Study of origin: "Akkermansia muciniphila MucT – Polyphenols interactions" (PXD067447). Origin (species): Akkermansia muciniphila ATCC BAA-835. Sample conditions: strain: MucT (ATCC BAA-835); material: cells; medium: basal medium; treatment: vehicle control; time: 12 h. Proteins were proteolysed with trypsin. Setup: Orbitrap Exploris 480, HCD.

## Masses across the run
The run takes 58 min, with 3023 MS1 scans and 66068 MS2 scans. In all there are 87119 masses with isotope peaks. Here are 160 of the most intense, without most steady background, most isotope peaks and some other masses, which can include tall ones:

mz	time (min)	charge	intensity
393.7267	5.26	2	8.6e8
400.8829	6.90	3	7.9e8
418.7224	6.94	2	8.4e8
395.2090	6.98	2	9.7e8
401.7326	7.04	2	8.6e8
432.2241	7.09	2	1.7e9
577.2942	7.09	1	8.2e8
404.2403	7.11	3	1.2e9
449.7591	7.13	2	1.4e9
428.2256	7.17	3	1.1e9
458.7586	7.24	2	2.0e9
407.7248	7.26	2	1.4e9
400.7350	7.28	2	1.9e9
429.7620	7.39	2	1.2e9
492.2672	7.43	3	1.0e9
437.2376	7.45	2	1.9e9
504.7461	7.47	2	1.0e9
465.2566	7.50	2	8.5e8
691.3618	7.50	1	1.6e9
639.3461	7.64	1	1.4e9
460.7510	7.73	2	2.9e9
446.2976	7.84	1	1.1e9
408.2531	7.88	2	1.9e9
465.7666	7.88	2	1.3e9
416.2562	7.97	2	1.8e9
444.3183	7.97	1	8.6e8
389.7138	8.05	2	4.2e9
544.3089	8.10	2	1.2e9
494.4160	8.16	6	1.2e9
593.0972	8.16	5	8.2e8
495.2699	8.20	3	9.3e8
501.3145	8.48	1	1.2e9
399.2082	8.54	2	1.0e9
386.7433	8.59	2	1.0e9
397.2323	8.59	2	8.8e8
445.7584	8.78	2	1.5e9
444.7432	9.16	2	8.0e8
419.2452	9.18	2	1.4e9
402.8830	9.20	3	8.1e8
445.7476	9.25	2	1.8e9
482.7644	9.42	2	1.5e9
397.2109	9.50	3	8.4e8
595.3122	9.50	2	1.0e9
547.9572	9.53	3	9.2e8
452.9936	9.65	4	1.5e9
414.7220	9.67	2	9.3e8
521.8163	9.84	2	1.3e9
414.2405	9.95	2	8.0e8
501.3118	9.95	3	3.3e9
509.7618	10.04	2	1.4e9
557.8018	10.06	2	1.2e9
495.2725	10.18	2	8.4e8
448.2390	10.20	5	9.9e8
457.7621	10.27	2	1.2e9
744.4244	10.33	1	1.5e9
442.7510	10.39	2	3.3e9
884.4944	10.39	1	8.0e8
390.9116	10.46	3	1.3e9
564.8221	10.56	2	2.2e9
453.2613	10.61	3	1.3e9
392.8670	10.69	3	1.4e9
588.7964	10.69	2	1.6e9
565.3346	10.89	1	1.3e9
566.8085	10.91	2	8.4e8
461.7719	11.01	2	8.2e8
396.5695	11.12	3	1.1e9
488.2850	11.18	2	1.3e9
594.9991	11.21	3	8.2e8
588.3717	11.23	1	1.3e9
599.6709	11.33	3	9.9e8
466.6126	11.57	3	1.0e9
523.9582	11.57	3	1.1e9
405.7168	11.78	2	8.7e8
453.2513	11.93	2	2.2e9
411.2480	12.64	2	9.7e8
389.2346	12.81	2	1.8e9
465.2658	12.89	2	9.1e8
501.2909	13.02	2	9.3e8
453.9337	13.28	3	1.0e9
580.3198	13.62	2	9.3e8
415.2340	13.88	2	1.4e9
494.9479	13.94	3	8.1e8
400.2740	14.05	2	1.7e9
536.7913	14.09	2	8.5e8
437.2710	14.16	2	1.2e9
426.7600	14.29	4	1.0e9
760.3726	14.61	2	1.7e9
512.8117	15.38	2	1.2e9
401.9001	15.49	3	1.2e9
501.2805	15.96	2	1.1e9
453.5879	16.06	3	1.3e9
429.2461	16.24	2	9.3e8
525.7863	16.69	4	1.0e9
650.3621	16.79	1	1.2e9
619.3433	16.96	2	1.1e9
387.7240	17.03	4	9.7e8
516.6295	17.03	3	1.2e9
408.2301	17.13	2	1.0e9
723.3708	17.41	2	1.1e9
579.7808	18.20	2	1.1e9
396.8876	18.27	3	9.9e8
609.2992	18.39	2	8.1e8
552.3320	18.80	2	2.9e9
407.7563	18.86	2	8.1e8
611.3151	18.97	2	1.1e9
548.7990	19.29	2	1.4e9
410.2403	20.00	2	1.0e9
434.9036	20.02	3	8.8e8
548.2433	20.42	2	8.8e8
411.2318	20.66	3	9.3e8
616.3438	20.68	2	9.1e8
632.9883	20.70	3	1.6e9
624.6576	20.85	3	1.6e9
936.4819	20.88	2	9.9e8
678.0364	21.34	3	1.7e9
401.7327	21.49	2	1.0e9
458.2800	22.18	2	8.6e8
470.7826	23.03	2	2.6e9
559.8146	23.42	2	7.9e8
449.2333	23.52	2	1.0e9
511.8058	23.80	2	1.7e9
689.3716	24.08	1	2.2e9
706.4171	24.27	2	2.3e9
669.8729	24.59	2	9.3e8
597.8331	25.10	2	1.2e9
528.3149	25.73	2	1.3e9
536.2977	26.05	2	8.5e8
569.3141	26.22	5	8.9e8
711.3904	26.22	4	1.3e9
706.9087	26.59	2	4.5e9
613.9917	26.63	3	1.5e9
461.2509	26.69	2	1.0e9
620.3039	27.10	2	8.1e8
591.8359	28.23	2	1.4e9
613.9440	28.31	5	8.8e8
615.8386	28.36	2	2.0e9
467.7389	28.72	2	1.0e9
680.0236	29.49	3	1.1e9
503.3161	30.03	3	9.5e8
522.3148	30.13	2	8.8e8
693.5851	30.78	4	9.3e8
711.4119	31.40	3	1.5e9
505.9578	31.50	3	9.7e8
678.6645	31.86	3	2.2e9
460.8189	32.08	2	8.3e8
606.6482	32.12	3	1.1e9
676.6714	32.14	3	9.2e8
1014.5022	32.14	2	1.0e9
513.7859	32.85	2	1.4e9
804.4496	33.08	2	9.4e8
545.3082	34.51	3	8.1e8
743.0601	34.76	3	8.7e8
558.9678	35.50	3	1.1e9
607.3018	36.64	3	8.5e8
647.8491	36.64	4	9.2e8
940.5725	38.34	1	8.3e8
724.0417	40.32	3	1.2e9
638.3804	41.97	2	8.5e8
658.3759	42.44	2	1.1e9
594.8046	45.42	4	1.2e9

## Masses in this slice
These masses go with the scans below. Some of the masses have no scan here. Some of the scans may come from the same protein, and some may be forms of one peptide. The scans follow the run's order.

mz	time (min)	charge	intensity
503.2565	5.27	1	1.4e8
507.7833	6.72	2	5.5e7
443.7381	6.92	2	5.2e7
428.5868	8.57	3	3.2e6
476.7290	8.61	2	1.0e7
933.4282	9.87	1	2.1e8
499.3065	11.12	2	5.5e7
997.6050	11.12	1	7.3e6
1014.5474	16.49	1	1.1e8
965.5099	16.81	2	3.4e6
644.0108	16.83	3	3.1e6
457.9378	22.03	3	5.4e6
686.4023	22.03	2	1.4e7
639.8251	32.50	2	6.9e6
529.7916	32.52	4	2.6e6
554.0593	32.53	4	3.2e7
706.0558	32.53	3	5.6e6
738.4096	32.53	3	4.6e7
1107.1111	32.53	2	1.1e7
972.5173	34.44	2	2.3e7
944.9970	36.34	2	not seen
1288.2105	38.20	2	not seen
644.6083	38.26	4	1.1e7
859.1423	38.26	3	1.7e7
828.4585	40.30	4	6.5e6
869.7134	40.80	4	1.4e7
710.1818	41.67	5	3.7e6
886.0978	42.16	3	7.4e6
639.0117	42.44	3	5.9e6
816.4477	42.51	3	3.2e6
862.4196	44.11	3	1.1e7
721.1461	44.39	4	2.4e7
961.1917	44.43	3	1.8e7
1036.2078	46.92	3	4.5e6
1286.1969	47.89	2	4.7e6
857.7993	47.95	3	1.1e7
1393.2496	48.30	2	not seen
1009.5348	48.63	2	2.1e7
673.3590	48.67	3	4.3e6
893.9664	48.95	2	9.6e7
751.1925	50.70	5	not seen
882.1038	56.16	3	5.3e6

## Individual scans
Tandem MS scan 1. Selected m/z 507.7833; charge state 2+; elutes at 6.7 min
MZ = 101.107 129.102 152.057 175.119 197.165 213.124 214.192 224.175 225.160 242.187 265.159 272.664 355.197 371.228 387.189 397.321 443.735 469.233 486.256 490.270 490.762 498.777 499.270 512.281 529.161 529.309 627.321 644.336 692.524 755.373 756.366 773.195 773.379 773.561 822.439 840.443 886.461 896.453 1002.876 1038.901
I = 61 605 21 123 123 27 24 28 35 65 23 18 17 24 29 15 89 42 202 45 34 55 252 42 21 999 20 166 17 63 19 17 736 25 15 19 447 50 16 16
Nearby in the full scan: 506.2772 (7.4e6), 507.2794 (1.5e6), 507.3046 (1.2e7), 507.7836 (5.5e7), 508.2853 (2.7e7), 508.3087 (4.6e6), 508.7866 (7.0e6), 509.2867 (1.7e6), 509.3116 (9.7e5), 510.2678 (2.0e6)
Sequence: KIEDPKER (99%)
Identified fragments:
- a1, 101.107
- y1, 175.119
- a2, 214.192
- b2-H2O, 224.175
- b2-NH3, 225.160
- b2, 242.187
- y4²⁺, 265.159
- internal PKE, 355.197
- b3, 371.228
- y6²⁺, 387.189
- y7²⁺, 443.735
- b4-NH3, 469.233
- b4, 486.256
- p-H2O²⁺, 498.777
- p-NH3²⁺, 499.270
- y4-NH3, 512.281
- y4, 529.309
- y5, 644.336
- y6-H2O, 755.373
- y6, 773.379
- b7-H2O, 822.439
- b7, 840.443
- y7, 886.461

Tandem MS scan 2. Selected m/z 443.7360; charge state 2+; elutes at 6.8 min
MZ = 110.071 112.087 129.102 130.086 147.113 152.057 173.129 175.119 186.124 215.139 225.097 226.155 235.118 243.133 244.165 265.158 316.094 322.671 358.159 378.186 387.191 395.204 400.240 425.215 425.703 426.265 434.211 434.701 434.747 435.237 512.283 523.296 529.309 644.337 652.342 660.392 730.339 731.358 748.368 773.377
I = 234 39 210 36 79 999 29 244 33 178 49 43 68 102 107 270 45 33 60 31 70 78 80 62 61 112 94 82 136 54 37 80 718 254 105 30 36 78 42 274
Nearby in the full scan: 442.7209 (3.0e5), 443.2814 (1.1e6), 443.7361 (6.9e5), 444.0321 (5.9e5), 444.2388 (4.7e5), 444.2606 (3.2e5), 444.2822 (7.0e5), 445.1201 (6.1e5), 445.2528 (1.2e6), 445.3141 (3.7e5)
Against scan 1, the neutral mass is about 128.09 Da lighter. Recurring here: scan 1's y1, y4, y4²⁺, y5, y6 and y6²⁺. Moved by the same mass: scan 1's b3 to 243.133 (b2 here), b4 to 358.159 (b3 here).
Sequence: IEDPKER (98%)
Identified fragments:
- R-NH3 immonium, 112.087
- y1, 175.119
- a2, 215.139
- internal PK, 226.155
- b2, 243.133
- y4²⁺, 265.158
- y5²⁺, 322.671
- b3, 358.159
- y6-H2O²⁺, 378.186
- y6²⁺, 387.191
- y4-NH3, 512.283
- y4, 529.309
- y5, 644.337
- y6, 773.377

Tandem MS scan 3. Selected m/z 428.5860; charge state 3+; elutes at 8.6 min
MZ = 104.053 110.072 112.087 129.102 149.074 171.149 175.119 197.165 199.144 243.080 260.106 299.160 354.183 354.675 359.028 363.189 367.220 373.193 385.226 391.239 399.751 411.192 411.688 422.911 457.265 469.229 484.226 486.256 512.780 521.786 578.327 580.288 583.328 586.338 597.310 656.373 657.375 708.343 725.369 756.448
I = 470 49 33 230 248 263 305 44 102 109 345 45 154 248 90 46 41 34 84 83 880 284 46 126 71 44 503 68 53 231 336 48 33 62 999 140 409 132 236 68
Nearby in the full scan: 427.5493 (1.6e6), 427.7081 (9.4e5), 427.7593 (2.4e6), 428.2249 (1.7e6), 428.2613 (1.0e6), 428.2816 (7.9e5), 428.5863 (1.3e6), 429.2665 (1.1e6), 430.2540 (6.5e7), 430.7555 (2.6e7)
Compared with scan 1, this peptide measures about 269.18 Da heavier. The peaks in common include scan 1's b4 and y1. Shifted by that mass, divided by the ion's charge: that scan's y4²⁺ to 399.751 (y6²⁺ here), y6²⁺ to 521.786 (y8²⁺ here), y7²⁺ to 578.327 (y9²⁺ here).
Sequence: KIEDPKERLR (99%)
Identified fragments:
- R-NH3 immonium, 112.087
- y1, 175.119
- y6-NH3²⁺, 391.239
- y6²⁺, 399.751
- p-NH3³⁺, 422.911
- y7²⁺, 457.265
- b4-NH3, 469.229
- b4, 486.256
- y8-H2O²⁺, 512.780
- y8²⁺, 521.786
- y9²⁺, 578.327
Probably mixed in: MQLGHDR (2+), giving b2 260.106, b3 373.193, y4 484.226, y5 597.310, y6 725.369

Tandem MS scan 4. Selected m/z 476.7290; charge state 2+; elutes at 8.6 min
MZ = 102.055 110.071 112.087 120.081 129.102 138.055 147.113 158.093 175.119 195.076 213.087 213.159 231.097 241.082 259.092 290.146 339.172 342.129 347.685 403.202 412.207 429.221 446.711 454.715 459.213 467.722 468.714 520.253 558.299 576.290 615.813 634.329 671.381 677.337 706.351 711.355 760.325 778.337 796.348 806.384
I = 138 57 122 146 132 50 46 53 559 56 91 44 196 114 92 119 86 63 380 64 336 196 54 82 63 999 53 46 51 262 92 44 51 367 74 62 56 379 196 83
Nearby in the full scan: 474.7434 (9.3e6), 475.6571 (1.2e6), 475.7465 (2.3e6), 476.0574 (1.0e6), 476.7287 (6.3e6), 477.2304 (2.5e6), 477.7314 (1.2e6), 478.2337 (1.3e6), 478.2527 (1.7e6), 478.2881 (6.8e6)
Sequence: EETFRDR (95%)
Identified fragments:
- a1, 102.055
- R-NH3 immonium, 112.087
- F immonium, 120.081
- y1-NH3, 158.093
- y1, 175.119
- a2, 231.097
- b2-H2O, 241.082
- b2, 259.092
- y2, 290.146
- y5-NH3²⁺, 339.172
- b3-H2O, 342.129
- y5²⁺, 347.685
- y6-H2O²⁺, 403.202
- y6²⁺, 412.207
- y3-NH3, 429.221
- p-H2O²⁺, 467.722
- internal TFRD, 520.253
- y4-NH3, 576.290
- y5-NH3, 677.337
- b6-H2O, 760.325
- b6, 778.337
- y6-NH3, 806.384

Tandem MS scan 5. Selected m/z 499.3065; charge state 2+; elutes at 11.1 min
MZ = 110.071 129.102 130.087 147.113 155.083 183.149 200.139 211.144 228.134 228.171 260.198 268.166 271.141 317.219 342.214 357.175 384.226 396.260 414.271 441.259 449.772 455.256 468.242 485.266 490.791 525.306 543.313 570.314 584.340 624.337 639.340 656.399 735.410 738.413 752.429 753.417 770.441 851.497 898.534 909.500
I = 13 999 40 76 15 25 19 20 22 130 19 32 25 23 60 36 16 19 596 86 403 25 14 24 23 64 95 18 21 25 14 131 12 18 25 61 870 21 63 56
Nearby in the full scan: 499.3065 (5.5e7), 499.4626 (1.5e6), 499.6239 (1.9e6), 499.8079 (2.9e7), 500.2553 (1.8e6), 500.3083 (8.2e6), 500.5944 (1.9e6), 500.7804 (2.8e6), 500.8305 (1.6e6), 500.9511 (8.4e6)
Sequence: VKNIEPGLK (99%)
Identified fragments:
- y1-H2O, 129.102
- y1-NH3, 130.087
- y1, 147.113
- internal PG, 155.083
- internal NI-CO, 200.139
- b2-NH3, 211.144
- internal NI, 228.134
- b2, 228.171
- y2, 260.198
- internal PGL, 268.166
- y3, 317.219
- b3, 342.214
- internal NIE, 357.175
- y4-H2O, 396.260
- y4, 414.271
- y8-NH3²⁺, 441.259
- y8²⁺, 449.772
- p-NH3²⁺, 490.791
- y5-H2O, 525.306
- y5, 543.313
- b5, 584.340
- y6, 656.399
- b7, 738.413
- y7-H2O, 752.429
- y7-NH3, 753.417
- y7, 770.441
- b8, 851.497
- y8, 898.534

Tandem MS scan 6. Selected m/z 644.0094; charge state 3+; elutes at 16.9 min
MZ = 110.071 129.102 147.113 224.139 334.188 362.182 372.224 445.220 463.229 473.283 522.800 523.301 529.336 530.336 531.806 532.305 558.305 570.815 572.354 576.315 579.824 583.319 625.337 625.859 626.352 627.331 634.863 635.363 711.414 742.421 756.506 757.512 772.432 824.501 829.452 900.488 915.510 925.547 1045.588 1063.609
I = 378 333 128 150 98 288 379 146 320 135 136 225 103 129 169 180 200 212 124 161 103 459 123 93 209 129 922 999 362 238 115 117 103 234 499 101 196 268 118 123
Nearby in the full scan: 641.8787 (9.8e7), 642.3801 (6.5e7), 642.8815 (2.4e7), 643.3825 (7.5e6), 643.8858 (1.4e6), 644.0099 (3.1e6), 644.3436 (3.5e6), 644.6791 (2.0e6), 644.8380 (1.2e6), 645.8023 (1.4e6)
Sequence: RVTNATVSGGSAGEAVNIAR (90%)
Identified fragments:
- y4, 473.283
- y5, 572.354
- b6-H2O, 625.337
- b7, 742.421
- y7, 772.432
- b8, 829.452
- y9, 900.488

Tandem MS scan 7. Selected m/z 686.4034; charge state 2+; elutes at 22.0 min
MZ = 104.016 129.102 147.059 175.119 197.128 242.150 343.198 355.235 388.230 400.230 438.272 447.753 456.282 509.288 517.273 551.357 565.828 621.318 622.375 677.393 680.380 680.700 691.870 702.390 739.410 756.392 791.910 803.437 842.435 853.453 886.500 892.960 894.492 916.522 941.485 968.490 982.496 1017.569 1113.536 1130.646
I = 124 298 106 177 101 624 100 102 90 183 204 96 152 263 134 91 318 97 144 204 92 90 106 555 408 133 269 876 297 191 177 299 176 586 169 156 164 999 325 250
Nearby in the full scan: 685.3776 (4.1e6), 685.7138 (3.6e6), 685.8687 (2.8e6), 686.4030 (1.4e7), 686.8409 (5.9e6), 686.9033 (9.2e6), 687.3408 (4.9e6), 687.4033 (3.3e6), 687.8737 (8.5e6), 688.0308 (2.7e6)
Sequence: GALLTLTGKEAAAR (99%)
Identified fragments:
- y1, 175.119
- b3, 242.150
- b4, 355.235
- y4, 388.230
- b5-H2O, 438.272
- b5, 456.282
- y10²⁺, 509.288
- y5, 517.273
- b6-H2O, 551.357
- y11²⁺, 565.828
- y12²⁺, 622.375
- p-H2O²⁺, 677.393
- y7, 702.390
- y8, 803.437
- y9, 916.522
- y10, 1017.569
- y11, 1130.646
Probably mixed in: MKMENPLEPAGR (2+), giving y4 400.230, y7 739.410, y8 853.453, y9 982.496, y10 1113.536

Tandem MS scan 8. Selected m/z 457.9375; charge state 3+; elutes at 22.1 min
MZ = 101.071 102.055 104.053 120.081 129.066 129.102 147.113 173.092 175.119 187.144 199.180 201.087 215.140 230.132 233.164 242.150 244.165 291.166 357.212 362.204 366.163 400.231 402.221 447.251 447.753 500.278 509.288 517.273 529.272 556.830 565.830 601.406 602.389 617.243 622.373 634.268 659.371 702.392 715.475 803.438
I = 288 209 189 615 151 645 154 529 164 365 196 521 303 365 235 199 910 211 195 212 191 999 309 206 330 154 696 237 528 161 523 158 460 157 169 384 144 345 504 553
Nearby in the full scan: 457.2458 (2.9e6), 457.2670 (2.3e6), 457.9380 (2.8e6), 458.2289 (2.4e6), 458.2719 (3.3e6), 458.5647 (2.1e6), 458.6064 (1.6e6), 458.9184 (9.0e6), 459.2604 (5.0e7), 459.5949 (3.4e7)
Same neutral mass as scan 7, at another charge and at about the same time. Recurring here: that scan's b3, y1, y5, y7, y8, y10²⁺, y11²⁺ and y12²⁺.
Sequence: GALLTLTGKEAAAR (99%)
Identified fragments:
- a2, 101.071
- E immonium, 102.055
- b2, 129.066
- y1, 175.119
- b3, 242.150
- y8²⁺, 402.221
- y10-H2O²⁺, 500.278
- y10²⁺, 509.288
- y5, 517.273
- y11-H2O²⁺, 556.830
- y11²⁺, 565.830
- y12²⁺, 622.373
- y7, 702.392
- y8, 803.438

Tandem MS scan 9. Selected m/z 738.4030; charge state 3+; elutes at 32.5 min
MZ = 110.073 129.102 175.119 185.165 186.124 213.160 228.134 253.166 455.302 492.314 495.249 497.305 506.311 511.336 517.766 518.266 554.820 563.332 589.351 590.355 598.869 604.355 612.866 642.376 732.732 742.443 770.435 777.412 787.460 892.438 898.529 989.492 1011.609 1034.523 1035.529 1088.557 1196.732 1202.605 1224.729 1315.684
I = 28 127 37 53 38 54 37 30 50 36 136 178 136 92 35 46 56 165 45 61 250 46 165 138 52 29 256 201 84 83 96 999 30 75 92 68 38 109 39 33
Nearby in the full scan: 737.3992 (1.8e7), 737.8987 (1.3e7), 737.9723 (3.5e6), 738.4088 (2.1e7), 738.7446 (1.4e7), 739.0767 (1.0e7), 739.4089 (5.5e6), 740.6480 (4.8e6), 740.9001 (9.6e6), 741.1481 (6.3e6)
Sequence: LRQIMQKLNVPDGMGIIMR (90%)
Identified fragments:
- y1, 175.119
- internal LN, 228.134
- b2-NH3, 253.166
- y9²⁺, 495.249
- b8-H2O²⁺, 497.305
- b8²⁺, 506.311
- b4, 511.336
- b9-NH3²⁺, 554.820
- b9²⁺, 563.332
- y5, 589.351
- b10-NH3²⁺, 604.355
- b10²⁺, 612.866
- b5, 642.376
- p-NH3³⁺, 732.732
- a6, 742.443
- b6, 770.435
- y7, 777.412
- y8, 892.438
- b7, 898.529
- y9, 989.492
- b8, 1011.609
- y10, 1088.557
- a10, 1196.732
- y11, 1202.605
- b10, 1224.729
- y12, 1315.684

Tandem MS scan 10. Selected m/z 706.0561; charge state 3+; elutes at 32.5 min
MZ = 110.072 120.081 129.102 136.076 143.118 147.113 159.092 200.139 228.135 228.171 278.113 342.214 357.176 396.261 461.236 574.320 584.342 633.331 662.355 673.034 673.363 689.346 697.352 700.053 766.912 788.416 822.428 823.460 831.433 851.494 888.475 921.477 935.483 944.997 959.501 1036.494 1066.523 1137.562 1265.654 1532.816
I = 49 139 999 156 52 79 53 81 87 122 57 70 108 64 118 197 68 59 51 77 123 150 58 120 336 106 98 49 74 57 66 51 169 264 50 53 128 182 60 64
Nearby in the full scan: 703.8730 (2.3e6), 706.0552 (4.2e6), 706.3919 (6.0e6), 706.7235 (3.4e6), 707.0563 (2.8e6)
Relative to scan 5, the neutral mass is about 1118.55 Da heavier. Recurring here: scan 5's b2, b3, b5, b8 and y1. Moved by the same mass: scan 5's y4 to 1532.816 (y14 here).
Sequence: VKNIEPGLKAMFVDIGQEK (99%)
Identified fragments:
- F immonium, 120.081
- y1-H2O, 129.102
- y1, 147.113
- internal KA, 200.139
- internal NI, 228.135
- b2, 228.171
- b3, 342.214
- internal NIE, 357.176
- internal PGLK, 396.261
- y4, 461.236
- y5, 574.320
- b5, 584.342
- y11²⁺, 633.331
- y18³⁺, 673.034
- y18³⁺ isotope, 673.363
- y6, 689.346
- p-H2O³⁺, 700.053
- y14²⁺, 766.912
- y7, 788.416
- y15-H2O²⁺, 822.428
- y15²⁺, 831.433
- b8, 851.494
- y8, 935.483
- y17²⁺, 944.997
- y9, 1066.523
- y10, 1137.562
- y11, 1265.654
- y14, 1532.816

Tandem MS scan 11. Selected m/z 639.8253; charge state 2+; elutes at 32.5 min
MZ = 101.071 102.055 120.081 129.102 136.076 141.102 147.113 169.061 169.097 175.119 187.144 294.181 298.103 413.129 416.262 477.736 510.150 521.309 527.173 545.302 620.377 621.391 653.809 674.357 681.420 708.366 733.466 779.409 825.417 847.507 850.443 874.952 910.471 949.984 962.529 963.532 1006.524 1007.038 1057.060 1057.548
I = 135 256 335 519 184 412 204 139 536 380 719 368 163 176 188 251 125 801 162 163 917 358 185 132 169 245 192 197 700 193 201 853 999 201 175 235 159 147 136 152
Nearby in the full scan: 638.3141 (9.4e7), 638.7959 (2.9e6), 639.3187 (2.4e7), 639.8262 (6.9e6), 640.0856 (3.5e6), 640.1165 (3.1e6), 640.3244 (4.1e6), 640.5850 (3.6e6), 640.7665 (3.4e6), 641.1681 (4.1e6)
Sequence: EGEDNIVGGIFK at M+1 (99%)
Identified fragments:
- a1, 102.055
- F immonium, 120.081
- y1-H2O, 129.102
- y1, 147.113
- b2-H2O, 169.061
- y2, 294.181
- b3-H2O, 298.103
- b4-H2O, 413.129
- y5, 521.309
- b5-H2O, 527.173
- y6, 620.377
- y7, 733.466
- y8, 847.507
- y9, 962.529
- y9 isotope, 963.532

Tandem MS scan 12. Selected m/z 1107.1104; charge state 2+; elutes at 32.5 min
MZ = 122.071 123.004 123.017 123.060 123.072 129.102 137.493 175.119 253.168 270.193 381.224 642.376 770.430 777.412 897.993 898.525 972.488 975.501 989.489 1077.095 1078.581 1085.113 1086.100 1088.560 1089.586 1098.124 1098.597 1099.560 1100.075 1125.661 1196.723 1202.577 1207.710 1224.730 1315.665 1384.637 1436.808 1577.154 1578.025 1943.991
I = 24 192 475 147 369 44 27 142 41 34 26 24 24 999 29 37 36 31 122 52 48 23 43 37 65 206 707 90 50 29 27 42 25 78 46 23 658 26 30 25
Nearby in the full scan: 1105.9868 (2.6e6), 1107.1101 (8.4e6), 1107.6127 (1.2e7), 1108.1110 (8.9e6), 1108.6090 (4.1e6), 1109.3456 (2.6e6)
The same neutral mass as scan 9, at another charge and at about the same time. Recurring here: that scan's b5, b6, b7, b10, y1, y7, y9 and y10.
Sequence: LRQIMQKLNVPDGMGIIMR (99%)
Identified fragments:
- y1, 175.119
- b2-NH3, 253.168
- b2, 270.193
- b3-NH3, 381.224
- b5, 642.376
- b6, 770.430
- y7, 777.412
- b16²⁺, 897.993
- b7, 898.525
- y9, 989.489
- y10, 1088.560
- p-NH3²⁺, 1098.597
- b9, 1125.661
- a10, 1196.723
- b10-NH3, 1207.710
- b10, 1224.730
- b12, 1436.808

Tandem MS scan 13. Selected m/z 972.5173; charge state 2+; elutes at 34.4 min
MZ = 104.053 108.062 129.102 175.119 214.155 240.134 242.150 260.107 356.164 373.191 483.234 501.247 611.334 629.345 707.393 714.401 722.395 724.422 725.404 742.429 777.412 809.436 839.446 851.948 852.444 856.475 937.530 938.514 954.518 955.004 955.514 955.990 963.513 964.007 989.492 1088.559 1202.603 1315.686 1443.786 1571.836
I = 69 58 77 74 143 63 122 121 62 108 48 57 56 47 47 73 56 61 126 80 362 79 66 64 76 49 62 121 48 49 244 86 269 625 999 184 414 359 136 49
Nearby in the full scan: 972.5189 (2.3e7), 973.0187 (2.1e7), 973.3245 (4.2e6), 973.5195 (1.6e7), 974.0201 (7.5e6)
Compared with scan 9, the neutral mass is about 269.17 Da lighter. The peaks in common include scan 9's y1, y7, y9, y10, y11 and y12. Moved by the same mass: scan 9's b8 to 742.429 (b6 here).
Sequence: QIMQKLNVPDGMGIIMR (99%)
Identified fragments:
- M immonium, 104.053
- y1, 175.119
- a2, 214.155
- b2, 242.150
- internal MQ, 260.107
- b3-NH3, 356.164
- b3, 373.191
- b4-H2O, 483.234
- b4, 501.247
- b5-H2O, 611.334
- b5, 629.345
- y13²⁺, 722.395
- b6-H2O, 724.422
- b6-NH3, 725.404
- b6, 742.429
- y7, 777.412
- b7-NH3, 839.446
- y15²⁺, 851.948
- y15²⁺ isotope, 852.444
- b7, 856.475
- b8-H2O, 937.530
- b8-NH3, 938.514
- p-H2O²⁺, 963.513
- p-NH3²⁺, 964.007
- y9, 989.492
- y10, 1088.559
- y11, 1202.603
- y12, 1315.686
- y13, 1443.786
- y14, 1571.836

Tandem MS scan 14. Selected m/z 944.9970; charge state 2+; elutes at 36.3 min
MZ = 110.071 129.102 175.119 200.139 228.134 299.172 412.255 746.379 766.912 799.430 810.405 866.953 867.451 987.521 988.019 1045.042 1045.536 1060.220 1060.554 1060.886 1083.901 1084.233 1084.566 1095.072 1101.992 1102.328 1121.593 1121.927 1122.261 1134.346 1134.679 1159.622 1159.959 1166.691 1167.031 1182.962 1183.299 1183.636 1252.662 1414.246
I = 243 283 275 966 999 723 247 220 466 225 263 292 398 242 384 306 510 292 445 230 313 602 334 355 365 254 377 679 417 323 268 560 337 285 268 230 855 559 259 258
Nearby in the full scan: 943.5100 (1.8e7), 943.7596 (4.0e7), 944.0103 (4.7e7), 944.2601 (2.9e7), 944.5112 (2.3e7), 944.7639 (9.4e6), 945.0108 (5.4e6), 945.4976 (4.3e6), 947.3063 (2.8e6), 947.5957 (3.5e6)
Sequence: NIEPGLKAMFVDIGQEK (60%)
Identified fragments:
- y1-H2O, 129.102
- a2, 200.139
- b2, 228.134
- internal IGQ, 299.172
- y14²⁺, 766.912
- b10-NH3, 1084.566
- b11-NH3, 1183.636

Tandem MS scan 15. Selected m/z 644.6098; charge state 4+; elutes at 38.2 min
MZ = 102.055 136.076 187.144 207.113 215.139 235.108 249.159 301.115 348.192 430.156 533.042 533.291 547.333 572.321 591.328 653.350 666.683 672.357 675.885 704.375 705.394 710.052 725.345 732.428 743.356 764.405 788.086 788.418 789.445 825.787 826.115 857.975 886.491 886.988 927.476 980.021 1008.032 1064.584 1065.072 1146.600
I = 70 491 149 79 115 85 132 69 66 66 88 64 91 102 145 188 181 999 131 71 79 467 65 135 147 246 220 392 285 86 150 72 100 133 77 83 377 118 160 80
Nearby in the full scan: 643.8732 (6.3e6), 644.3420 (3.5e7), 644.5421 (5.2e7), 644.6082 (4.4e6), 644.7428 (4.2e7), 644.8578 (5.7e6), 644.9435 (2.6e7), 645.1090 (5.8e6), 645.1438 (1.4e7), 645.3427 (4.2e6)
Sequence: KITSKDIPDIYPIGSEIMVQVTK (60%)
Identified fragments:
- E immonium, 102.055
- Y immonium, 136.076
- y6, 705.394
- y14²⁺, 789.445
- y19-H2O²⁺, 1064.584
- y19-NH3²⁺, 1065.072

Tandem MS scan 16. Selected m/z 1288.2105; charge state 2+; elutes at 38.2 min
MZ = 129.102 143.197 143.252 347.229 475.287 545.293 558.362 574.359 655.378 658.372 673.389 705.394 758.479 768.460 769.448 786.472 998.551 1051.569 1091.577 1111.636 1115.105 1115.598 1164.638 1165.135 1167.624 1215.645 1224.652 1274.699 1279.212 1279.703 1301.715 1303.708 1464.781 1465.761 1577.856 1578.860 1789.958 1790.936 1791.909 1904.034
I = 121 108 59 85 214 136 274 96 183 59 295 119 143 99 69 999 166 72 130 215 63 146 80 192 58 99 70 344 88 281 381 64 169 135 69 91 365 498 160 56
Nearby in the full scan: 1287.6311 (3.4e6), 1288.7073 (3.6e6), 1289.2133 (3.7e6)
Sequence: KITSKDIPDIYPIGSEIMVQVTK (99%)
Identified fragments:
- y1-H2O, 129.102
- y3, 347.229
- y4, 475.287
- b5, 558.362
- y5, 574.359
- b6-H2O, 655.378
- b6, 673.389
- y6, 705.394
- a7, 758.479
- b7-H2O, 768.460
- b7-NH3, 769.448
- b7, 786.472
- b9, 998.551
- y10, 1091.577
- b10, 1111.636
- b20²⁺, 1115.105
- b20²⁺ isotope, 1115.598
- b21²⁺, 1164.638
- b21²⁺ isotope, 1165.135
- y21²⁺, 1167.624
- y22-NH3²⁺, 1215.645
- b11, 1274.699
- p-H2O²⁺, 1279.212
- p-NH3²⁺, 1279.703
- y12, 1301.715
- y13, 1464.781
- y14, 1577.856
- y14 isotope, 1578.860
- y16, 1789.958

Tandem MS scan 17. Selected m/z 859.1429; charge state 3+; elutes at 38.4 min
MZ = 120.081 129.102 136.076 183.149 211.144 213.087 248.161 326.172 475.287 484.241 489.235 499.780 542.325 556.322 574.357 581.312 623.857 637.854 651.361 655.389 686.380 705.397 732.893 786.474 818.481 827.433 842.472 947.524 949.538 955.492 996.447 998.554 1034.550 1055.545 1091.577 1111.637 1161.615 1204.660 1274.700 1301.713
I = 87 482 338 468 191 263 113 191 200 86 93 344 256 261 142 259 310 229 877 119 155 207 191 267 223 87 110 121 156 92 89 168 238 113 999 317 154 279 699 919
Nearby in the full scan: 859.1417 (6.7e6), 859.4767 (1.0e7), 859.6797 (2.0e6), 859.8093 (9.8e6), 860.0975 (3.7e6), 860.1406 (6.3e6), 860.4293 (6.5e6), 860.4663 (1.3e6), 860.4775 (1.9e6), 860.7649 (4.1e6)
Same neutral mass as scan 16, in a different charge state and at about the same time. Shared peaks include that scan's b9, b10, b11, y4, y5, y6, y10 and y12.
Sequence: KITSKDIPDIYPIGSEIMVQVTK (99%)
Identified fragments:
- y1-H2O, 129.102
- Y immonium, 136.076
- internal IP-CO, 183.149
- internal IP, 211.144
- internal PD, 213.087
- y2, 248.161
- internal DIP, 326.172
- y4, 475.287
- internal PIGSE, 484.241
- internal PDIY, 489.235
- b9²⁺, 499.780
- b10²⁺, 556.322
- y5, 574.357
- b11²⁺, 637.854
- y12²⁺, 651.361
- b12²⁺, 686.380
- y6, 705.397
- y13²⁺, 732.893
- b7, 786.474
- y7, 818.481
- y8, 947.524
- b9, 998.554
- y9, 1034.550
- y10, 1091.577
- b10, 1111.637
- y11, 1204.660
- b11, 1274.700
- y12, 1301.713

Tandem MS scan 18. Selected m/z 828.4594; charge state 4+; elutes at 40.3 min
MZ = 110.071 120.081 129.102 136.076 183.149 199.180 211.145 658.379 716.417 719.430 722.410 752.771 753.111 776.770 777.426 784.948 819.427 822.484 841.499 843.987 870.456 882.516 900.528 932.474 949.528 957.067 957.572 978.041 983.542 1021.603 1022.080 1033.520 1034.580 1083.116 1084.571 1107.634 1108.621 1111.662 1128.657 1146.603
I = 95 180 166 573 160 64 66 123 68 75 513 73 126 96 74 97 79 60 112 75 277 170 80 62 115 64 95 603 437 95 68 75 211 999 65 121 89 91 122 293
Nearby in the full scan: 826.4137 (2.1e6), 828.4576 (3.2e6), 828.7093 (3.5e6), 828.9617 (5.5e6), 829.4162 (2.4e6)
Sequence: ITSKDIPDIYPIGSEIMVQVTKGPIGTKGPR (90%)
Identified fragments:
- Y immonium, 136.076
- internal IP-CO, 183.149
- internal IP, 211.145
- b6, 658.379
- y14²⁺, 719.430
- y21³⁺, 722.410
- y22³⁺, 776.770
- y15²⁺, 784.948
- y16²⁺, 841.499
- b8, 870.456
- y9, 882.516
- y18²⁺, 949.528
- y19²⁺, 978.041
- b9, 983.542
- y20²⁺, 1034.580
- y21²⁺, 1083.116
- y11, 1111.662
- b10, 1146.603

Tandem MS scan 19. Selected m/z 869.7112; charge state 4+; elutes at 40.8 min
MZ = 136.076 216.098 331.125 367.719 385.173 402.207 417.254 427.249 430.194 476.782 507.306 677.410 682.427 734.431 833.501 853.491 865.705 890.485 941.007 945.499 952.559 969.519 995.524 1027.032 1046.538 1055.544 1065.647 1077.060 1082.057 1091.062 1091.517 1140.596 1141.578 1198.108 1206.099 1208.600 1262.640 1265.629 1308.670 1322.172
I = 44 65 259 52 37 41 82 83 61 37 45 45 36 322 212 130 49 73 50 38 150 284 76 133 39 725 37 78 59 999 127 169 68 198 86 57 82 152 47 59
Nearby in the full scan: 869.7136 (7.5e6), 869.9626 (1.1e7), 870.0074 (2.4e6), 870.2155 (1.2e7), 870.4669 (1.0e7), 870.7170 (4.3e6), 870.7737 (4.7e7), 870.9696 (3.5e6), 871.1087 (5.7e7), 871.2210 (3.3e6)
Sequence: RVALLENGVLEEYTIEREGEDNIVGGIFKGR (90%)
Identified fragments:
- Y immonium, 136.076
- y7²⁺, 367.719
- y8²⁺, 417.254
- b8²⁺, 427.249
- b9²⁺, 476.782
- y4, 507.306
- y6, 677.410
- b6, 682.427
- y7, 734.431
- y8, 833.501
- b8, 853.491
- b9, 952.559
- y18²⁺, 995.524
- b10, 1065.647
- y19²⁺, 1077.060
- y20²⁺, 1141.578
- y21²⁺, 1206.099
- b21²⁺, 1208.600
- y22²⁺, 1262.640
- b22²⁺, 1265.629
- b23²⁺, 1322.172

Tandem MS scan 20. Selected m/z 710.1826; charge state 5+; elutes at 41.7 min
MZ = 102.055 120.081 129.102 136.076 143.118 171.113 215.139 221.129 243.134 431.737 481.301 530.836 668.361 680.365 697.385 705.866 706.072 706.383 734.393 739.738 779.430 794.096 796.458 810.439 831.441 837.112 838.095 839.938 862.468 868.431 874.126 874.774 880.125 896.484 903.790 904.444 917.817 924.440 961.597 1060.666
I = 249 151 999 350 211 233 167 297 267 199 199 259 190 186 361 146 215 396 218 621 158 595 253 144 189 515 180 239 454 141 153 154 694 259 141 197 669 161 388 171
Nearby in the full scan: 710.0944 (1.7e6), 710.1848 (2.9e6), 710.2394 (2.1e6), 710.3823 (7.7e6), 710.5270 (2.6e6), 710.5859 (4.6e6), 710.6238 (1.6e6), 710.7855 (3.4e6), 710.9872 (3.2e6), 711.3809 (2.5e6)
Sequence: VALLENGVLEEYTIEREGEDNIVGGIFKGRVK (90%)
Identified fragments:
- E immonium, 102.055
- F immonium, 120.081
- y1-H2O, 129.102
- Y immonium, 136.076
- a2, 143.118
- b2, 171.113
- internal TI, 215.139
- internal LE, 243.134
- y9²⁺, 481.301
- y10²⁺, 530.836
- y18³⁺, 668.361
- b7-NH3, 680.365
- b7, 697.385
- y20³⁺, 739.738
- b8-NH3, 779.430
- y21³⁺, 794.096
- b8, 796.458
- y22³⁺, 837.112
- y23³⁺, 880.125
- y24³⁺, 917.817
- y9, 961.597
- y10, 1060.666

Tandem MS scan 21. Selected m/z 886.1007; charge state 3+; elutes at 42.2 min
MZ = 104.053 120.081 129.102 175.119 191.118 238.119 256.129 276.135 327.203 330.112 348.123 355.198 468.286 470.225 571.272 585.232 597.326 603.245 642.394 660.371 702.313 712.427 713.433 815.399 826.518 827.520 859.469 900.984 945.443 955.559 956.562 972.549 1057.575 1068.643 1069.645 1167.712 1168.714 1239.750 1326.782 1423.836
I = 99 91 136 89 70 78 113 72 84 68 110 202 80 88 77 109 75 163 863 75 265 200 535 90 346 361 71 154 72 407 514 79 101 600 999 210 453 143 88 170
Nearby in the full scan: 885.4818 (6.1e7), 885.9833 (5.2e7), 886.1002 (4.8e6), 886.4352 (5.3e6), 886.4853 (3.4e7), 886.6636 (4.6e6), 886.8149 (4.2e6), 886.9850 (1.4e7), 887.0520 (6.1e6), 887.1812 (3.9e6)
Sequence: AFGFGSC[+71.0371]DPMEGSTIIINAEKLER (35%)
Identified fragments:
- M immonium, 104.053
- F immonium, 120.081
- y1, 175.119
- a2, 191.118
- b3, 276.135
- y7, 859.469
- y16²⁺, 900.984
- y8, 972.549

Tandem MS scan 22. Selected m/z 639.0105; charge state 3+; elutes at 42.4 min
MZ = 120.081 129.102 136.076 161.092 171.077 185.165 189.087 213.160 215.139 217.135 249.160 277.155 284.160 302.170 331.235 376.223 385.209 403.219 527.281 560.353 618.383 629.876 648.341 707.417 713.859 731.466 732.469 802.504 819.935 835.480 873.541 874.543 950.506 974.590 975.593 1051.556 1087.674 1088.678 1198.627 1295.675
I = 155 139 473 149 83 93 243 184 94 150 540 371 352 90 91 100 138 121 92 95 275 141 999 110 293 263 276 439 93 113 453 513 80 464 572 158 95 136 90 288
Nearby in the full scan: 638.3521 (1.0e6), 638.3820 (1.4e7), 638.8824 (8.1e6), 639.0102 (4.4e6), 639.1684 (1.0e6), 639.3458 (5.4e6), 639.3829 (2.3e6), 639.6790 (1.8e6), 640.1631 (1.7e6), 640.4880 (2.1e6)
Sequence: YLVLMPFTDQFGISRK (99%)
Identified fragments:
- F immonium, 120.081
- y1-H2O, 129.102
- Y immonium, 136.076
- internal LV-CO, 185.165
- internal LV, 213.160
- a2, 249.160
- b2, 277.155
- b3, 376.223
- y5, 560.353
- y11²⁺, 648.341
- y6, 707.417
- y12²⁺, 713.859
- y14²⁺, 819.935
- y7, 835.480
- y8, 950.506
- y9, 1051.556
- y10, 1198.627
- y11, 1295.675
Probably mixed in: TSLTAAITSVLAK (2+), giving b2 189.087, b3 302.170, y3 331.235, b4 403.219, y6 618.383, y7 731.466, y8 802.504, y9 873.541, y10 974.590, y11 1087.674

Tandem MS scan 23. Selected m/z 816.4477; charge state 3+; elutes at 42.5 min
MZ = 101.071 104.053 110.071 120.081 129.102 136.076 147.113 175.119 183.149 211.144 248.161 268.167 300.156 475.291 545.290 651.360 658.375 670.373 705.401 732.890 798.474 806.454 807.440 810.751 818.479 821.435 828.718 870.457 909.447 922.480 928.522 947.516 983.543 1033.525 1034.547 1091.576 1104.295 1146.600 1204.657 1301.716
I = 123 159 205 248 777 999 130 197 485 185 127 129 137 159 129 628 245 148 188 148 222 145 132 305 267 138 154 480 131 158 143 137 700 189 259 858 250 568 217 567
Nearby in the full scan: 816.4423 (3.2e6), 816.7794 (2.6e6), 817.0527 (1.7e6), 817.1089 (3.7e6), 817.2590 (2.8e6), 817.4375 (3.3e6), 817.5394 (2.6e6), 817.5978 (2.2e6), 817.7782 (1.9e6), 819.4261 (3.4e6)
Relative to scan 16, the neutral mass is about 128.09 Da lighter. Recurring here: scan 16's y4, y6, y10 and y12. Moved by the same mass: scan 16's b6 to 545.290 (b5 here), b7 to 658.375 (b6 here), b9 to 870.457 (b8 here), b10 to 983.543 (b9 here), b11 to 1146.600 (b10 here).
Sequence: ITSKDIPDIYPIGSEIMVQVTK (99%)
Identified fragments:
- Q immonium, 101.071
- M immonium, 104.053
- y1-H2O, 129.102
- Y immonium, 136.076
- y1, 147.113
- internal IP-CO, 183.149
- internal IP, 211.144
- y2, 248.161
- internal PIG, 268.167
- y4, 475.291
- b5, 545.290
- y12²⁺, 651.360
- b6, 658.375
- y6, 705.401
- y13²⁺, 732.890
- y7, 818.479
- b8, 870.457
- y8, 947.516
- b9, 983.543
- y9, 1034.547
- y10, 1091.576
- b10, 1146.600
- y11, 1204.657
- y12, 1301.716

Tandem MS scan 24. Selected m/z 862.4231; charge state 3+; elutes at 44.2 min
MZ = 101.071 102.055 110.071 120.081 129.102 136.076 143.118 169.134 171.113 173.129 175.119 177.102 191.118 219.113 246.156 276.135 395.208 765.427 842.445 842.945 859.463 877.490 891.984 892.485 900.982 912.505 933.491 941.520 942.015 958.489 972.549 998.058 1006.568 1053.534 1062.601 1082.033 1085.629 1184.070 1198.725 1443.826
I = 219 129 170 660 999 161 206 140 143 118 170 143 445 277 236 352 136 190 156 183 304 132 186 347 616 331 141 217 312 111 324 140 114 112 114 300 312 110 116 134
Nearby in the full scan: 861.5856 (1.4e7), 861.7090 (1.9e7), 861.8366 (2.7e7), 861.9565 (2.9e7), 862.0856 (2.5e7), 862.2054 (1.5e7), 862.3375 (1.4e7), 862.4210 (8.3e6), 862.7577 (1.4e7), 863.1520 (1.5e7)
Sequence: AFGFGSCDPMEGSTIIINAEKLER (99%)
Identified fragments:
- E immonium, 102.055
- F immonium, 120.081
- y1, 175.119
- a2, 191.118
- b2, 219.113
- b3, 276.135
- y7-NH3, 842.445
- y7, 859.463
- y16-H2O²⁺, 891.984
- y16-H2O²⁺ isotope, 892.485
- y16²⁺, 900.982
- y17²⁺, 958.489
- y8, 972.549
- y20²⁺, 1082.033
- y9, 1085.629
- y22²⁺, 1184.070
- y10, 1198.725
- y13, 1443.826

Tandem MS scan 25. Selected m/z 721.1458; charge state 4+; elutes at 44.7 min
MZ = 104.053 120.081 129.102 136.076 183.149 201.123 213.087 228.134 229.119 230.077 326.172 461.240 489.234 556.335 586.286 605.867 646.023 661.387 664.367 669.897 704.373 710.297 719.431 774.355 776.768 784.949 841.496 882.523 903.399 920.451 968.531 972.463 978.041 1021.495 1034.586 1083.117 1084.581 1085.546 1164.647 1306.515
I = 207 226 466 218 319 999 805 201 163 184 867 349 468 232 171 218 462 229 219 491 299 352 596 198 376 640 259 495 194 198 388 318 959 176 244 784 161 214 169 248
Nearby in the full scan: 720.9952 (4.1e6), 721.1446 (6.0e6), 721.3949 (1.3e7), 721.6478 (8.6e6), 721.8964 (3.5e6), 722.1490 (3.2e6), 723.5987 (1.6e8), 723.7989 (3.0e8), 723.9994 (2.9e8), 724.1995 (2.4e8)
Against scan 18, the neutral mass is about 429.25 Da lighter. Shared peaks include that scan's y9, y14²⁺, y15²⁺, y16²⁺, y19²⁺, y20²⁺, y21²⁺ and y22³⁺. Shifted by that mass: scan 18's b6 to 229.119 (b2 here).
Sequence: DIPDIYPIGSEIMVQVTKGPIGTKGPR (99%)
Identified fragments:
- M immonium, 104.053
- Y immonium, 136.076
- a2, 201.123
- internal PD, 213.087
- internal VQ, 228.134
- b2, 229.119
- b3, 326.172
- internal PDIY, 489.234
- y11²⁺, 556.335
- internal PDIYP, 586.286
- y12²⁺, 605.867
- y13-NH3²⁺, 661.387
- y13²⁺, 669.897
- y14²⁺, 719.431
- y22³⁺, 776.768
- y15²⁺, 784.949
- y16²⁺, 841.496
- y9, 882.523
- y19²⁺, 978.041
- y20²⁺, 1034.586
- y21²⁺, 1083.117
- y22²⁺, 1164.647
Probably mixed in: TARDFLTDTVDNIICDNAETTEHMR (4+), giving b6 704.373, y6 774.355, y7 903.399, b8 920.451, b9 1021.495, y11 1306.515

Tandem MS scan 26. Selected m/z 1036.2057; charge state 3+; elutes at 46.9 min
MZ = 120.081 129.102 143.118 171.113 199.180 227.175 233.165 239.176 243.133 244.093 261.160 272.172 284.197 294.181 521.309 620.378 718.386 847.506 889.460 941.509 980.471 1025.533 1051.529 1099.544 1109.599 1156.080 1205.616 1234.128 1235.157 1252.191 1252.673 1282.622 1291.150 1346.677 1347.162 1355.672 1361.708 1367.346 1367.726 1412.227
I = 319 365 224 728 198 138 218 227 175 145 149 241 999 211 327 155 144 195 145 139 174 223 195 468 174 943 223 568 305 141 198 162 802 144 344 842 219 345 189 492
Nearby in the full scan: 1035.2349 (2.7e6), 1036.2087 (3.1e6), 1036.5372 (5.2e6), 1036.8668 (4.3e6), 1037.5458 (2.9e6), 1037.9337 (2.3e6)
Relative to scan 20, the neutral mass is about 440.28 Da lighter. The peaks in common include that scan's b2. Shifted by that mass, divided by the ion's charge: that scan's y9 to 521.309 (y5 here), y9²⁺ to 261.160 (y5²⁺ here), y10 to 620.378 (y6 here).
Sequence: VALLENGVLEEYTIEREGEDNIVGGIFK (90%)
Identified fragments:
- F immonium, 120.081
- y1-H2O, 129.102
- a2, 143.118
- b2, 171.113
- internal LL-CO, 199.180
- internal LL, 227.175
- internal LE, 243.133
- internal EN, 244.093
- y5²⁺, 261.160
- b3, 284.197
- y2, 294.181
- y5, 521.309
- y6, 620.378
- y8, 847.506
- y19²⁺, 1099.544
- y20²⁺, 1156.080
- y21²⁺, 1205.616
- y22²⁺, 1234.128
- y23-NH3²⁺, 1282.622
- y23²⁺, 1291.150
- y24-H2O²⁺, 1346.677
- y24-NH3²⁺, 1347.162
- y24²⁺, 1355.672
- y25²⁺, 1412.227

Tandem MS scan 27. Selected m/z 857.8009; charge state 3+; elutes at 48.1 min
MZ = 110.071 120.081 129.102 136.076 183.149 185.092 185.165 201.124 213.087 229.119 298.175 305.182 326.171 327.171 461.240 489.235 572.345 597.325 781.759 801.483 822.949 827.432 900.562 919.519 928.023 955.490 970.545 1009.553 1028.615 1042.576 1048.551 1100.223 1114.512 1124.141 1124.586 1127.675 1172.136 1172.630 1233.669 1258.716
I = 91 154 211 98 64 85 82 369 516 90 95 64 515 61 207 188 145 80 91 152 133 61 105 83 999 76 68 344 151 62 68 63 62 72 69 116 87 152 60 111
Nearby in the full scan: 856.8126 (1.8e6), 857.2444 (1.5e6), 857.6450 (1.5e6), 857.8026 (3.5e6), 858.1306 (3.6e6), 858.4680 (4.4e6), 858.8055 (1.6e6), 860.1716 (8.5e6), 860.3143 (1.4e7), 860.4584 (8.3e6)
Relative to scan 25, this peptide measures about 310.17 Da lighter. Recurring here: scan 25's b2 and b3. Moved by the same mass, divided by the ion's charge: scan 25's y9 to 572.345 (y6 here), y19²⁺ to 822.949 (y16²⁺ here), y21²⁺ to 928.023 (y18²⁺ here), y22²⁺ to 1009.553 (y19²⁺ here).
Sequence: DIPDIYPIGSEIMVQVTKGPIGTK (99%)
Identified fragments:
- y1-H2O, 129.102
- Y immonium, 136.076
- internal PD-CO, 185.092
- a2, 201.124
- internal PD, 213.087
- b2, 229.119
- a3, 298.175
- y3, 305.182
- b3, 326.171
- internal PDIY, 489.235
- y6, 572.345
- internal PIGSEI, 597.325
- y22³⁺, 781.759
- y8, 801.483
- y16²⁺, 822.949
- y18²⁺, 928.023
- y19²⁺, 1009.553
- y10, 1028.615
- y11, 1127.675
- y22²⁺, 1172.136
- y22²⁺ isotope, 1172.630
- y12, 1258.716

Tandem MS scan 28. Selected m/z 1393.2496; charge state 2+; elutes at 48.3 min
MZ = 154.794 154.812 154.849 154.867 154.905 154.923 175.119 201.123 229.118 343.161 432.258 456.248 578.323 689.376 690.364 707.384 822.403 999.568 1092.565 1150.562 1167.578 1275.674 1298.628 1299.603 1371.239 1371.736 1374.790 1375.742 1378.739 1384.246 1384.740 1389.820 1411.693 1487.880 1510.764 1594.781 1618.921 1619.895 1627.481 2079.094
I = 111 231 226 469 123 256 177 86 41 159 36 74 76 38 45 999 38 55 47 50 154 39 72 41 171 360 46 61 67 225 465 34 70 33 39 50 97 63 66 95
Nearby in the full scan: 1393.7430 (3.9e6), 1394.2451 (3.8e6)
Sequence: VTTNVSLAGRYLVLMPFTDQFGISR (90%)
Identified fragments:
- y1, 175.119
- b2, 201.123
- y4, 432.258
- y6-H2O, 689.376
- y6-NH3, 690.364
- y6, 707.384
- y7, 822.403
- b10, 999.568
- y19²⁺, 1092.565
- y10-NH3, 1150.562
- y10, 1167.578
- y11, 1298.628
- b13, 1374.790
- p-H2O²⁺, 1384.246
- p-NH3²⁺, 1384.740
- y12, 1411.693
- b14, 1487.880
- y13, 1510.764
- b15, 1618.921
- b19, 2079.094

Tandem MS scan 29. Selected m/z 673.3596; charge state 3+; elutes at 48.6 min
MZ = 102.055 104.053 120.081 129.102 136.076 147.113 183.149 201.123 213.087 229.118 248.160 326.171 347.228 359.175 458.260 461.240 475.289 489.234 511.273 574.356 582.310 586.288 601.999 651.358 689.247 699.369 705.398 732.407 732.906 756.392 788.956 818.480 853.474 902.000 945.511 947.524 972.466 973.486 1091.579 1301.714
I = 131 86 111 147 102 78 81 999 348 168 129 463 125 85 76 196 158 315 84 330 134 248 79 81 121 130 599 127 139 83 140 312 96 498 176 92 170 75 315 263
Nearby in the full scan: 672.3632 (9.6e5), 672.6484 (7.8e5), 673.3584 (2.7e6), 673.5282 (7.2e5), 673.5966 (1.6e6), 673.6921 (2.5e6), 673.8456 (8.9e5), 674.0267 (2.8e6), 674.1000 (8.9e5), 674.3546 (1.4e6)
Compared with scan 23, the neutral mass is about 429.26 Da lighter. The peaks in common include that scan's y2, y4, y6, y7, y8, y10, y12 and y12²⁺. Shifted by that mass: that scan's b6 to 229.118 (b2 here).
Sequence: DIPDIYPIGSEIMVQVTK (99%)
Identified fragments:
- E immonium, 102.055
- M immonium, 104.053
- y1-H2O, 129.102
- Y immonium, 136.076
- y1, 147.113
- a2, 201.123
- internal PD, 213.087
- b2, 229.118
- y2, 248.160
- b3, 326.171
- y3, 347.228
- internal MVQ, 359.175
- y4-NH3, 458.260
- y4, 475.289
- internal PDIY, 489.234
- y5, 574.356
- internal PDIYP, 586.288
- y12²⁺, 651.358
- internal PDIYPI, 699.369
- y6, 705.398
- y7, 818.480
- y8, 947.524
- y10, 1091.579
- y12, 1301.714

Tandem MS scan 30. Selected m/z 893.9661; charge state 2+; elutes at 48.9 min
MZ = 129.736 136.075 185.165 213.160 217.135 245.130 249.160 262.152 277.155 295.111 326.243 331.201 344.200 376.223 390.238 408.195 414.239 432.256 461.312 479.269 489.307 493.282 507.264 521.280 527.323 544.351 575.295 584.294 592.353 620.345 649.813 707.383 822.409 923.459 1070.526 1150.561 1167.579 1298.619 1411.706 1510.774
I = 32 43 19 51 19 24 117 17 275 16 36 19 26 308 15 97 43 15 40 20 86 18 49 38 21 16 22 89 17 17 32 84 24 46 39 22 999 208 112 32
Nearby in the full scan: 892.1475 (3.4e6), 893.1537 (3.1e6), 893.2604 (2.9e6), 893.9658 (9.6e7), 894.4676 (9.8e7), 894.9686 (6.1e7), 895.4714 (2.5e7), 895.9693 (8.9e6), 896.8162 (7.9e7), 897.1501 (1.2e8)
Compared with scan 22, this peptide measures about 128.09 Da lighter. The peaks in common include scan 22's b2 and b3. Moved by the same mass: scan 22's y5 to 432.256 (y4 here), y7 to 707.383 (y6 here), y8 to 822.409 (y7 here), y9 to 923.459 (y8 here), y10 to 1070.526 (y9 here).
Sequence: YLVLMPFTDQFGISR (99%)
Identified fragments:
- Y immonium, 136.075
- internal LV-CO, 185.165
- internal LV, 213.160
- internal LM-CO, 217.135
- internal LM, 245.130
- a2, 249.160
- y2, 262.152
- b2, 277.155
- internal LVL, 326.243
- internal VLM, 344.200
- b3, 376.223
- y4, 432.256
- a4, 461.312
- b4, 489.307
- y10²⁺, 584.294
- a5, 592.353
- b5, 620.345
- y11²⁺, 649.813
- y6, 707.383
- y7, 822.409
- y8, 923.459
- y9, 1070.526
- y10-NH3, 1150.561
- y10, 1167.579
- y11, 1298.619
- y12, 1411.706
- y13, 1510.774

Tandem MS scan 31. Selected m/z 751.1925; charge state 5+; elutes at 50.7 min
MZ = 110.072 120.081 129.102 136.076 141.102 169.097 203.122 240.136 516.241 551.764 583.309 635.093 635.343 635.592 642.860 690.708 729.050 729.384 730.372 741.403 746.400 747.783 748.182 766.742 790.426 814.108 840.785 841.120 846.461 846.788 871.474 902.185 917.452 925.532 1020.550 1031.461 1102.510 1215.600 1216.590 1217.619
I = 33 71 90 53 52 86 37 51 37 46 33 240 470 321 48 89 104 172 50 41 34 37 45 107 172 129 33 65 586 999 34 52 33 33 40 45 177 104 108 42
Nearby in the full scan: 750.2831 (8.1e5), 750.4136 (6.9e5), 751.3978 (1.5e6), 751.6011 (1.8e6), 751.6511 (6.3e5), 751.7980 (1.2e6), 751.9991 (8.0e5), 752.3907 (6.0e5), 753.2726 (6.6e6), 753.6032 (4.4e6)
Sequence: NAFLHFWDALPAALDSSLEEIEREGRPKKQQR (90%)
Identified fragments:
- H immonium, 110.072
- F immonium, 120.081
- internal PAA, 240.136
- b8²⁺, 516.241
- b9²⁺, 551.764
- b5, 583.309
- y17³⁺, 690.708
- y18³⁺, 729.050
- y18³⁺ isotope, 729.384
- b6, 730.372
- p-NH3⁵⁺, 747.783
- y19³⁺, 766.742
- y20³⁺, 790.426
- y21³⁺, 814.108
- y22³⁺, 846.461
- y22³⁺ isotope, 846.788
- b8, 1031.461
- b9, 1102.510
- b10, 1215.600

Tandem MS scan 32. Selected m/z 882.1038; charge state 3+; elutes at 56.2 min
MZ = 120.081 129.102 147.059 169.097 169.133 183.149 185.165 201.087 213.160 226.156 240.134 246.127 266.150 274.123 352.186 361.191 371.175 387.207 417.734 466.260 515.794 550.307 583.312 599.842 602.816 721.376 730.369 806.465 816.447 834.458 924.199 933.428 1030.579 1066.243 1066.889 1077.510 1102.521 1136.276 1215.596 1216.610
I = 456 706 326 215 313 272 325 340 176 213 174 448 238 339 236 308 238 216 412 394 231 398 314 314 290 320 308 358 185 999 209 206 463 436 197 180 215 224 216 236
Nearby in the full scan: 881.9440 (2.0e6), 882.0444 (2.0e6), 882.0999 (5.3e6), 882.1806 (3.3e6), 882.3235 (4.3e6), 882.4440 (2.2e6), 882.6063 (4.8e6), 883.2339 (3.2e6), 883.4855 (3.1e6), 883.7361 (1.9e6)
Against scan 31, the neutral mass is about 1107.64 Da lighter. Recurring here: scan 31's b6, b9 and b10.
Sequence: NAFLHFWDALPAALDSSLEEIER (60%)
Identified fragments:
- F immonium, 120.081
- b6, 730.369
- y9, 1077.510
- b9, 1102.521
- b10, 1215.596
- b10 isotope, 1216.610

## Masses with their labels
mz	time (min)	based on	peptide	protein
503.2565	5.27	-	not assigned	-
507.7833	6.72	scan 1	KIEDPKER	Ribonuclease G (A0A2N8I1Y1)
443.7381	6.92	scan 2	IEDPKER	Ribonuclease G (A0A2N8I1Y1)
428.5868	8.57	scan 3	KIEDPKERLR	Ribonuclease G (A0A2N8I1Y1)
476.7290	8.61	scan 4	EETFRDR	NfeD-like C-terminal domain-containing protein (B2UM00)
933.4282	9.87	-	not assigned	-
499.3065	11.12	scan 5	VKNIEPGLK	Ribonuclease G (A0A2N8I1Y1)
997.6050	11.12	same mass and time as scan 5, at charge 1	VKNIEPGLK	Ribonuclease G (A0A2N8I1Y1)
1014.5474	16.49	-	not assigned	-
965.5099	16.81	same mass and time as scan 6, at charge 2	RVTNATVSGGSAGEAVNIAR	NfeD-like C-terminal domain-containing protein (B2UM00)
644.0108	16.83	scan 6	RVTNATVSGGSAGEAVNIAR	NfeD-like C-terminal domain-containing protein (B2UM00)
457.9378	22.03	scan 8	GALLTLTGKEAAAR	NfeD-like C-terminal domain-containing protein (B2UM00)
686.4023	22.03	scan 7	GALLTLTGKEAAAR	NfeD-like C-terminal domain-containing protein (B2UM00)
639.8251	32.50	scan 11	EGEDNIVGGIFK at M+1	Ribonuclease G (A0A2N8I1Y1)
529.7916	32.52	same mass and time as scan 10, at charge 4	VKNIEPGLKAMFVDIGQEK	Ribonuclease G (A0A2N8I1Y1)
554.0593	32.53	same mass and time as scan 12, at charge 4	LRQIMQKLNVPDGMGIIMR	Ribonuclease G (A0A2N8I1Y1)
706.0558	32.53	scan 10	VKNIEPGLKAMFVDIGQEK	Ribonuclease G (A0A2N8I1Y1)
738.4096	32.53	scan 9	LRQIMQKLNVPDGMGIIMR	Ribonuclease G (A0A2N8I1Y1)
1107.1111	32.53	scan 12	LRQIMQKLNVPDGMGIIMR	Ribonuclease G (A0A2N8I1Y1)
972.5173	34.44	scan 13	QIMQKLNVPDGMGIIMR	Ribonuclease G (A0A2N8I1Y1)
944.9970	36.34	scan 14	NIEPGLKAMFVDIGQEK (uncertain)	Ribonuclease G (A0A2N8I1Y1), if the peptide is right
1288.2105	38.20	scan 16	KITSKDIPDIYPIGSEIMVQVTK	Ribonuclease G (A0A2N8I1Y1)
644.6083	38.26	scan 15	KITSKDIPDIYPIGSEIMVQVTK (uncertain)	Ribonuclease G (A0A2N8I1Y1), if the peptide is right
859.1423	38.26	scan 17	KITSKDIPDIYPIGSEIMVQVTK	Ribonuclease G (A0A2N8I1Y1)
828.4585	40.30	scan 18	ITSKDIPDIYPIGSEIMVQVTKGPIGTKGPR	Ribonuclease G (A0A2N8I1Y1)
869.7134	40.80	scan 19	RVALLENGVLEEYTIEREGEDNIVGGIFKGR	Ribonuclease G (A0A2N8I1Y1)
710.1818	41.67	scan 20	VALLENGVLEEYTIEREGEDNIVGGIFKGRVK	Ribonuclease G (A0A2N8I1Y1)
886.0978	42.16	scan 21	AFGFGSC[+71.0371]DPMEGSTIIINAEKLER (only a guess)	Ribonuclease G (A0A2N8I1Y1), if the peptide is right
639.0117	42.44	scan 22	YLVLMPFTDQFGISRK	Ribonuclease G (A0A2N8I1Y1)
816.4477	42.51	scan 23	ITSKDIPDIYPIGSEIMVQVTK	Ribonuclease G (A0A2N8I1Y1)
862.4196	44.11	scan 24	AFGFGSCDPMEGSTIIINAEKLER	Ribonuclease G (A0A2N8I1Y1)
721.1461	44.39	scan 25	DIPDIYPIGSEIMVQVTKGPIGTKGPR	Ribonuclease G (A0A2N8I1Y1)
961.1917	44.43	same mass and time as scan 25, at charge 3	DIPDIYPIGSEIMVQVTKGPIGTKGPR	Ribonuclease G (A0A2N8I1Y1)
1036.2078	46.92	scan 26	VALLENGVLEEYTIEREGEDNIVGGIFK	Ribonuclease G (A0A2N8I1Y1)
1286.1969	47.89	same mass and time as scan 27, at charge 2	DIPDIYPIGSEIMVQVTKGPIGTK	Ribonuclease G (A0A2N8I1Y1)
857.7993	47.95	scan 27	DIPDIYPIGSEIMVQVTKGPIGTK	Ribonuclease G (A0A2N8I1Y1)
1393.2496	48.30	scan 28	VTTNVSLAGRYLVLMPFTDQFGISR	Ribonuclease G (A0A2N8I1Y1)
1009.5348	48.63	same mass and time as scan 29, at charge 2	DIPDIYPIGSEIMVQVTK	Ribonuclease G (A0A2N8I1Y1)
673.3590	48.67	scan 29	DIPDIYPIGSEIMVQVTK	Ribonuclease G (A0A2N8I1Y1)
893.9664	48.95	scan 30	YLVLMPFTDQFGISR	Ribonuclease G (A0A2N8I1Y1)
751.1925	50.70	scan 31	NAFLHFWDALPAALDSSLEEIEREGRPKKQQR	Ribonuclease G (A0A2N8I1Y1)
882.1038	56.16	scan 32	NAFLHFWDALPAALDSSLEEIER (uncertain)	Ribonuclease G (A0A2N8I1Y1), if the peptide is right

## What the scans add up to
- Scans 1, 2, 3, 5, 9, 10, 11, 12, 13, 16, 17, 18, 19, 20, 22, 23, 24, 25, 26, 27, 28, 29, 30 and 31: 22 peptides of Ribonuclease G (CXT95_07450, A0A2N8I1Y1). These scans cover residues 8-199 of its 531 residues. Scans 14, 15, 21 and 32 may belong here too.
- Scans 4, 6, 7 and 8: 3 peptides of NfeD-like C-terminal domain-containing protein (Amuc_1624, B2UM00). These scans cover residues 25-31, 189-202 and 397-416 of its 478 residues.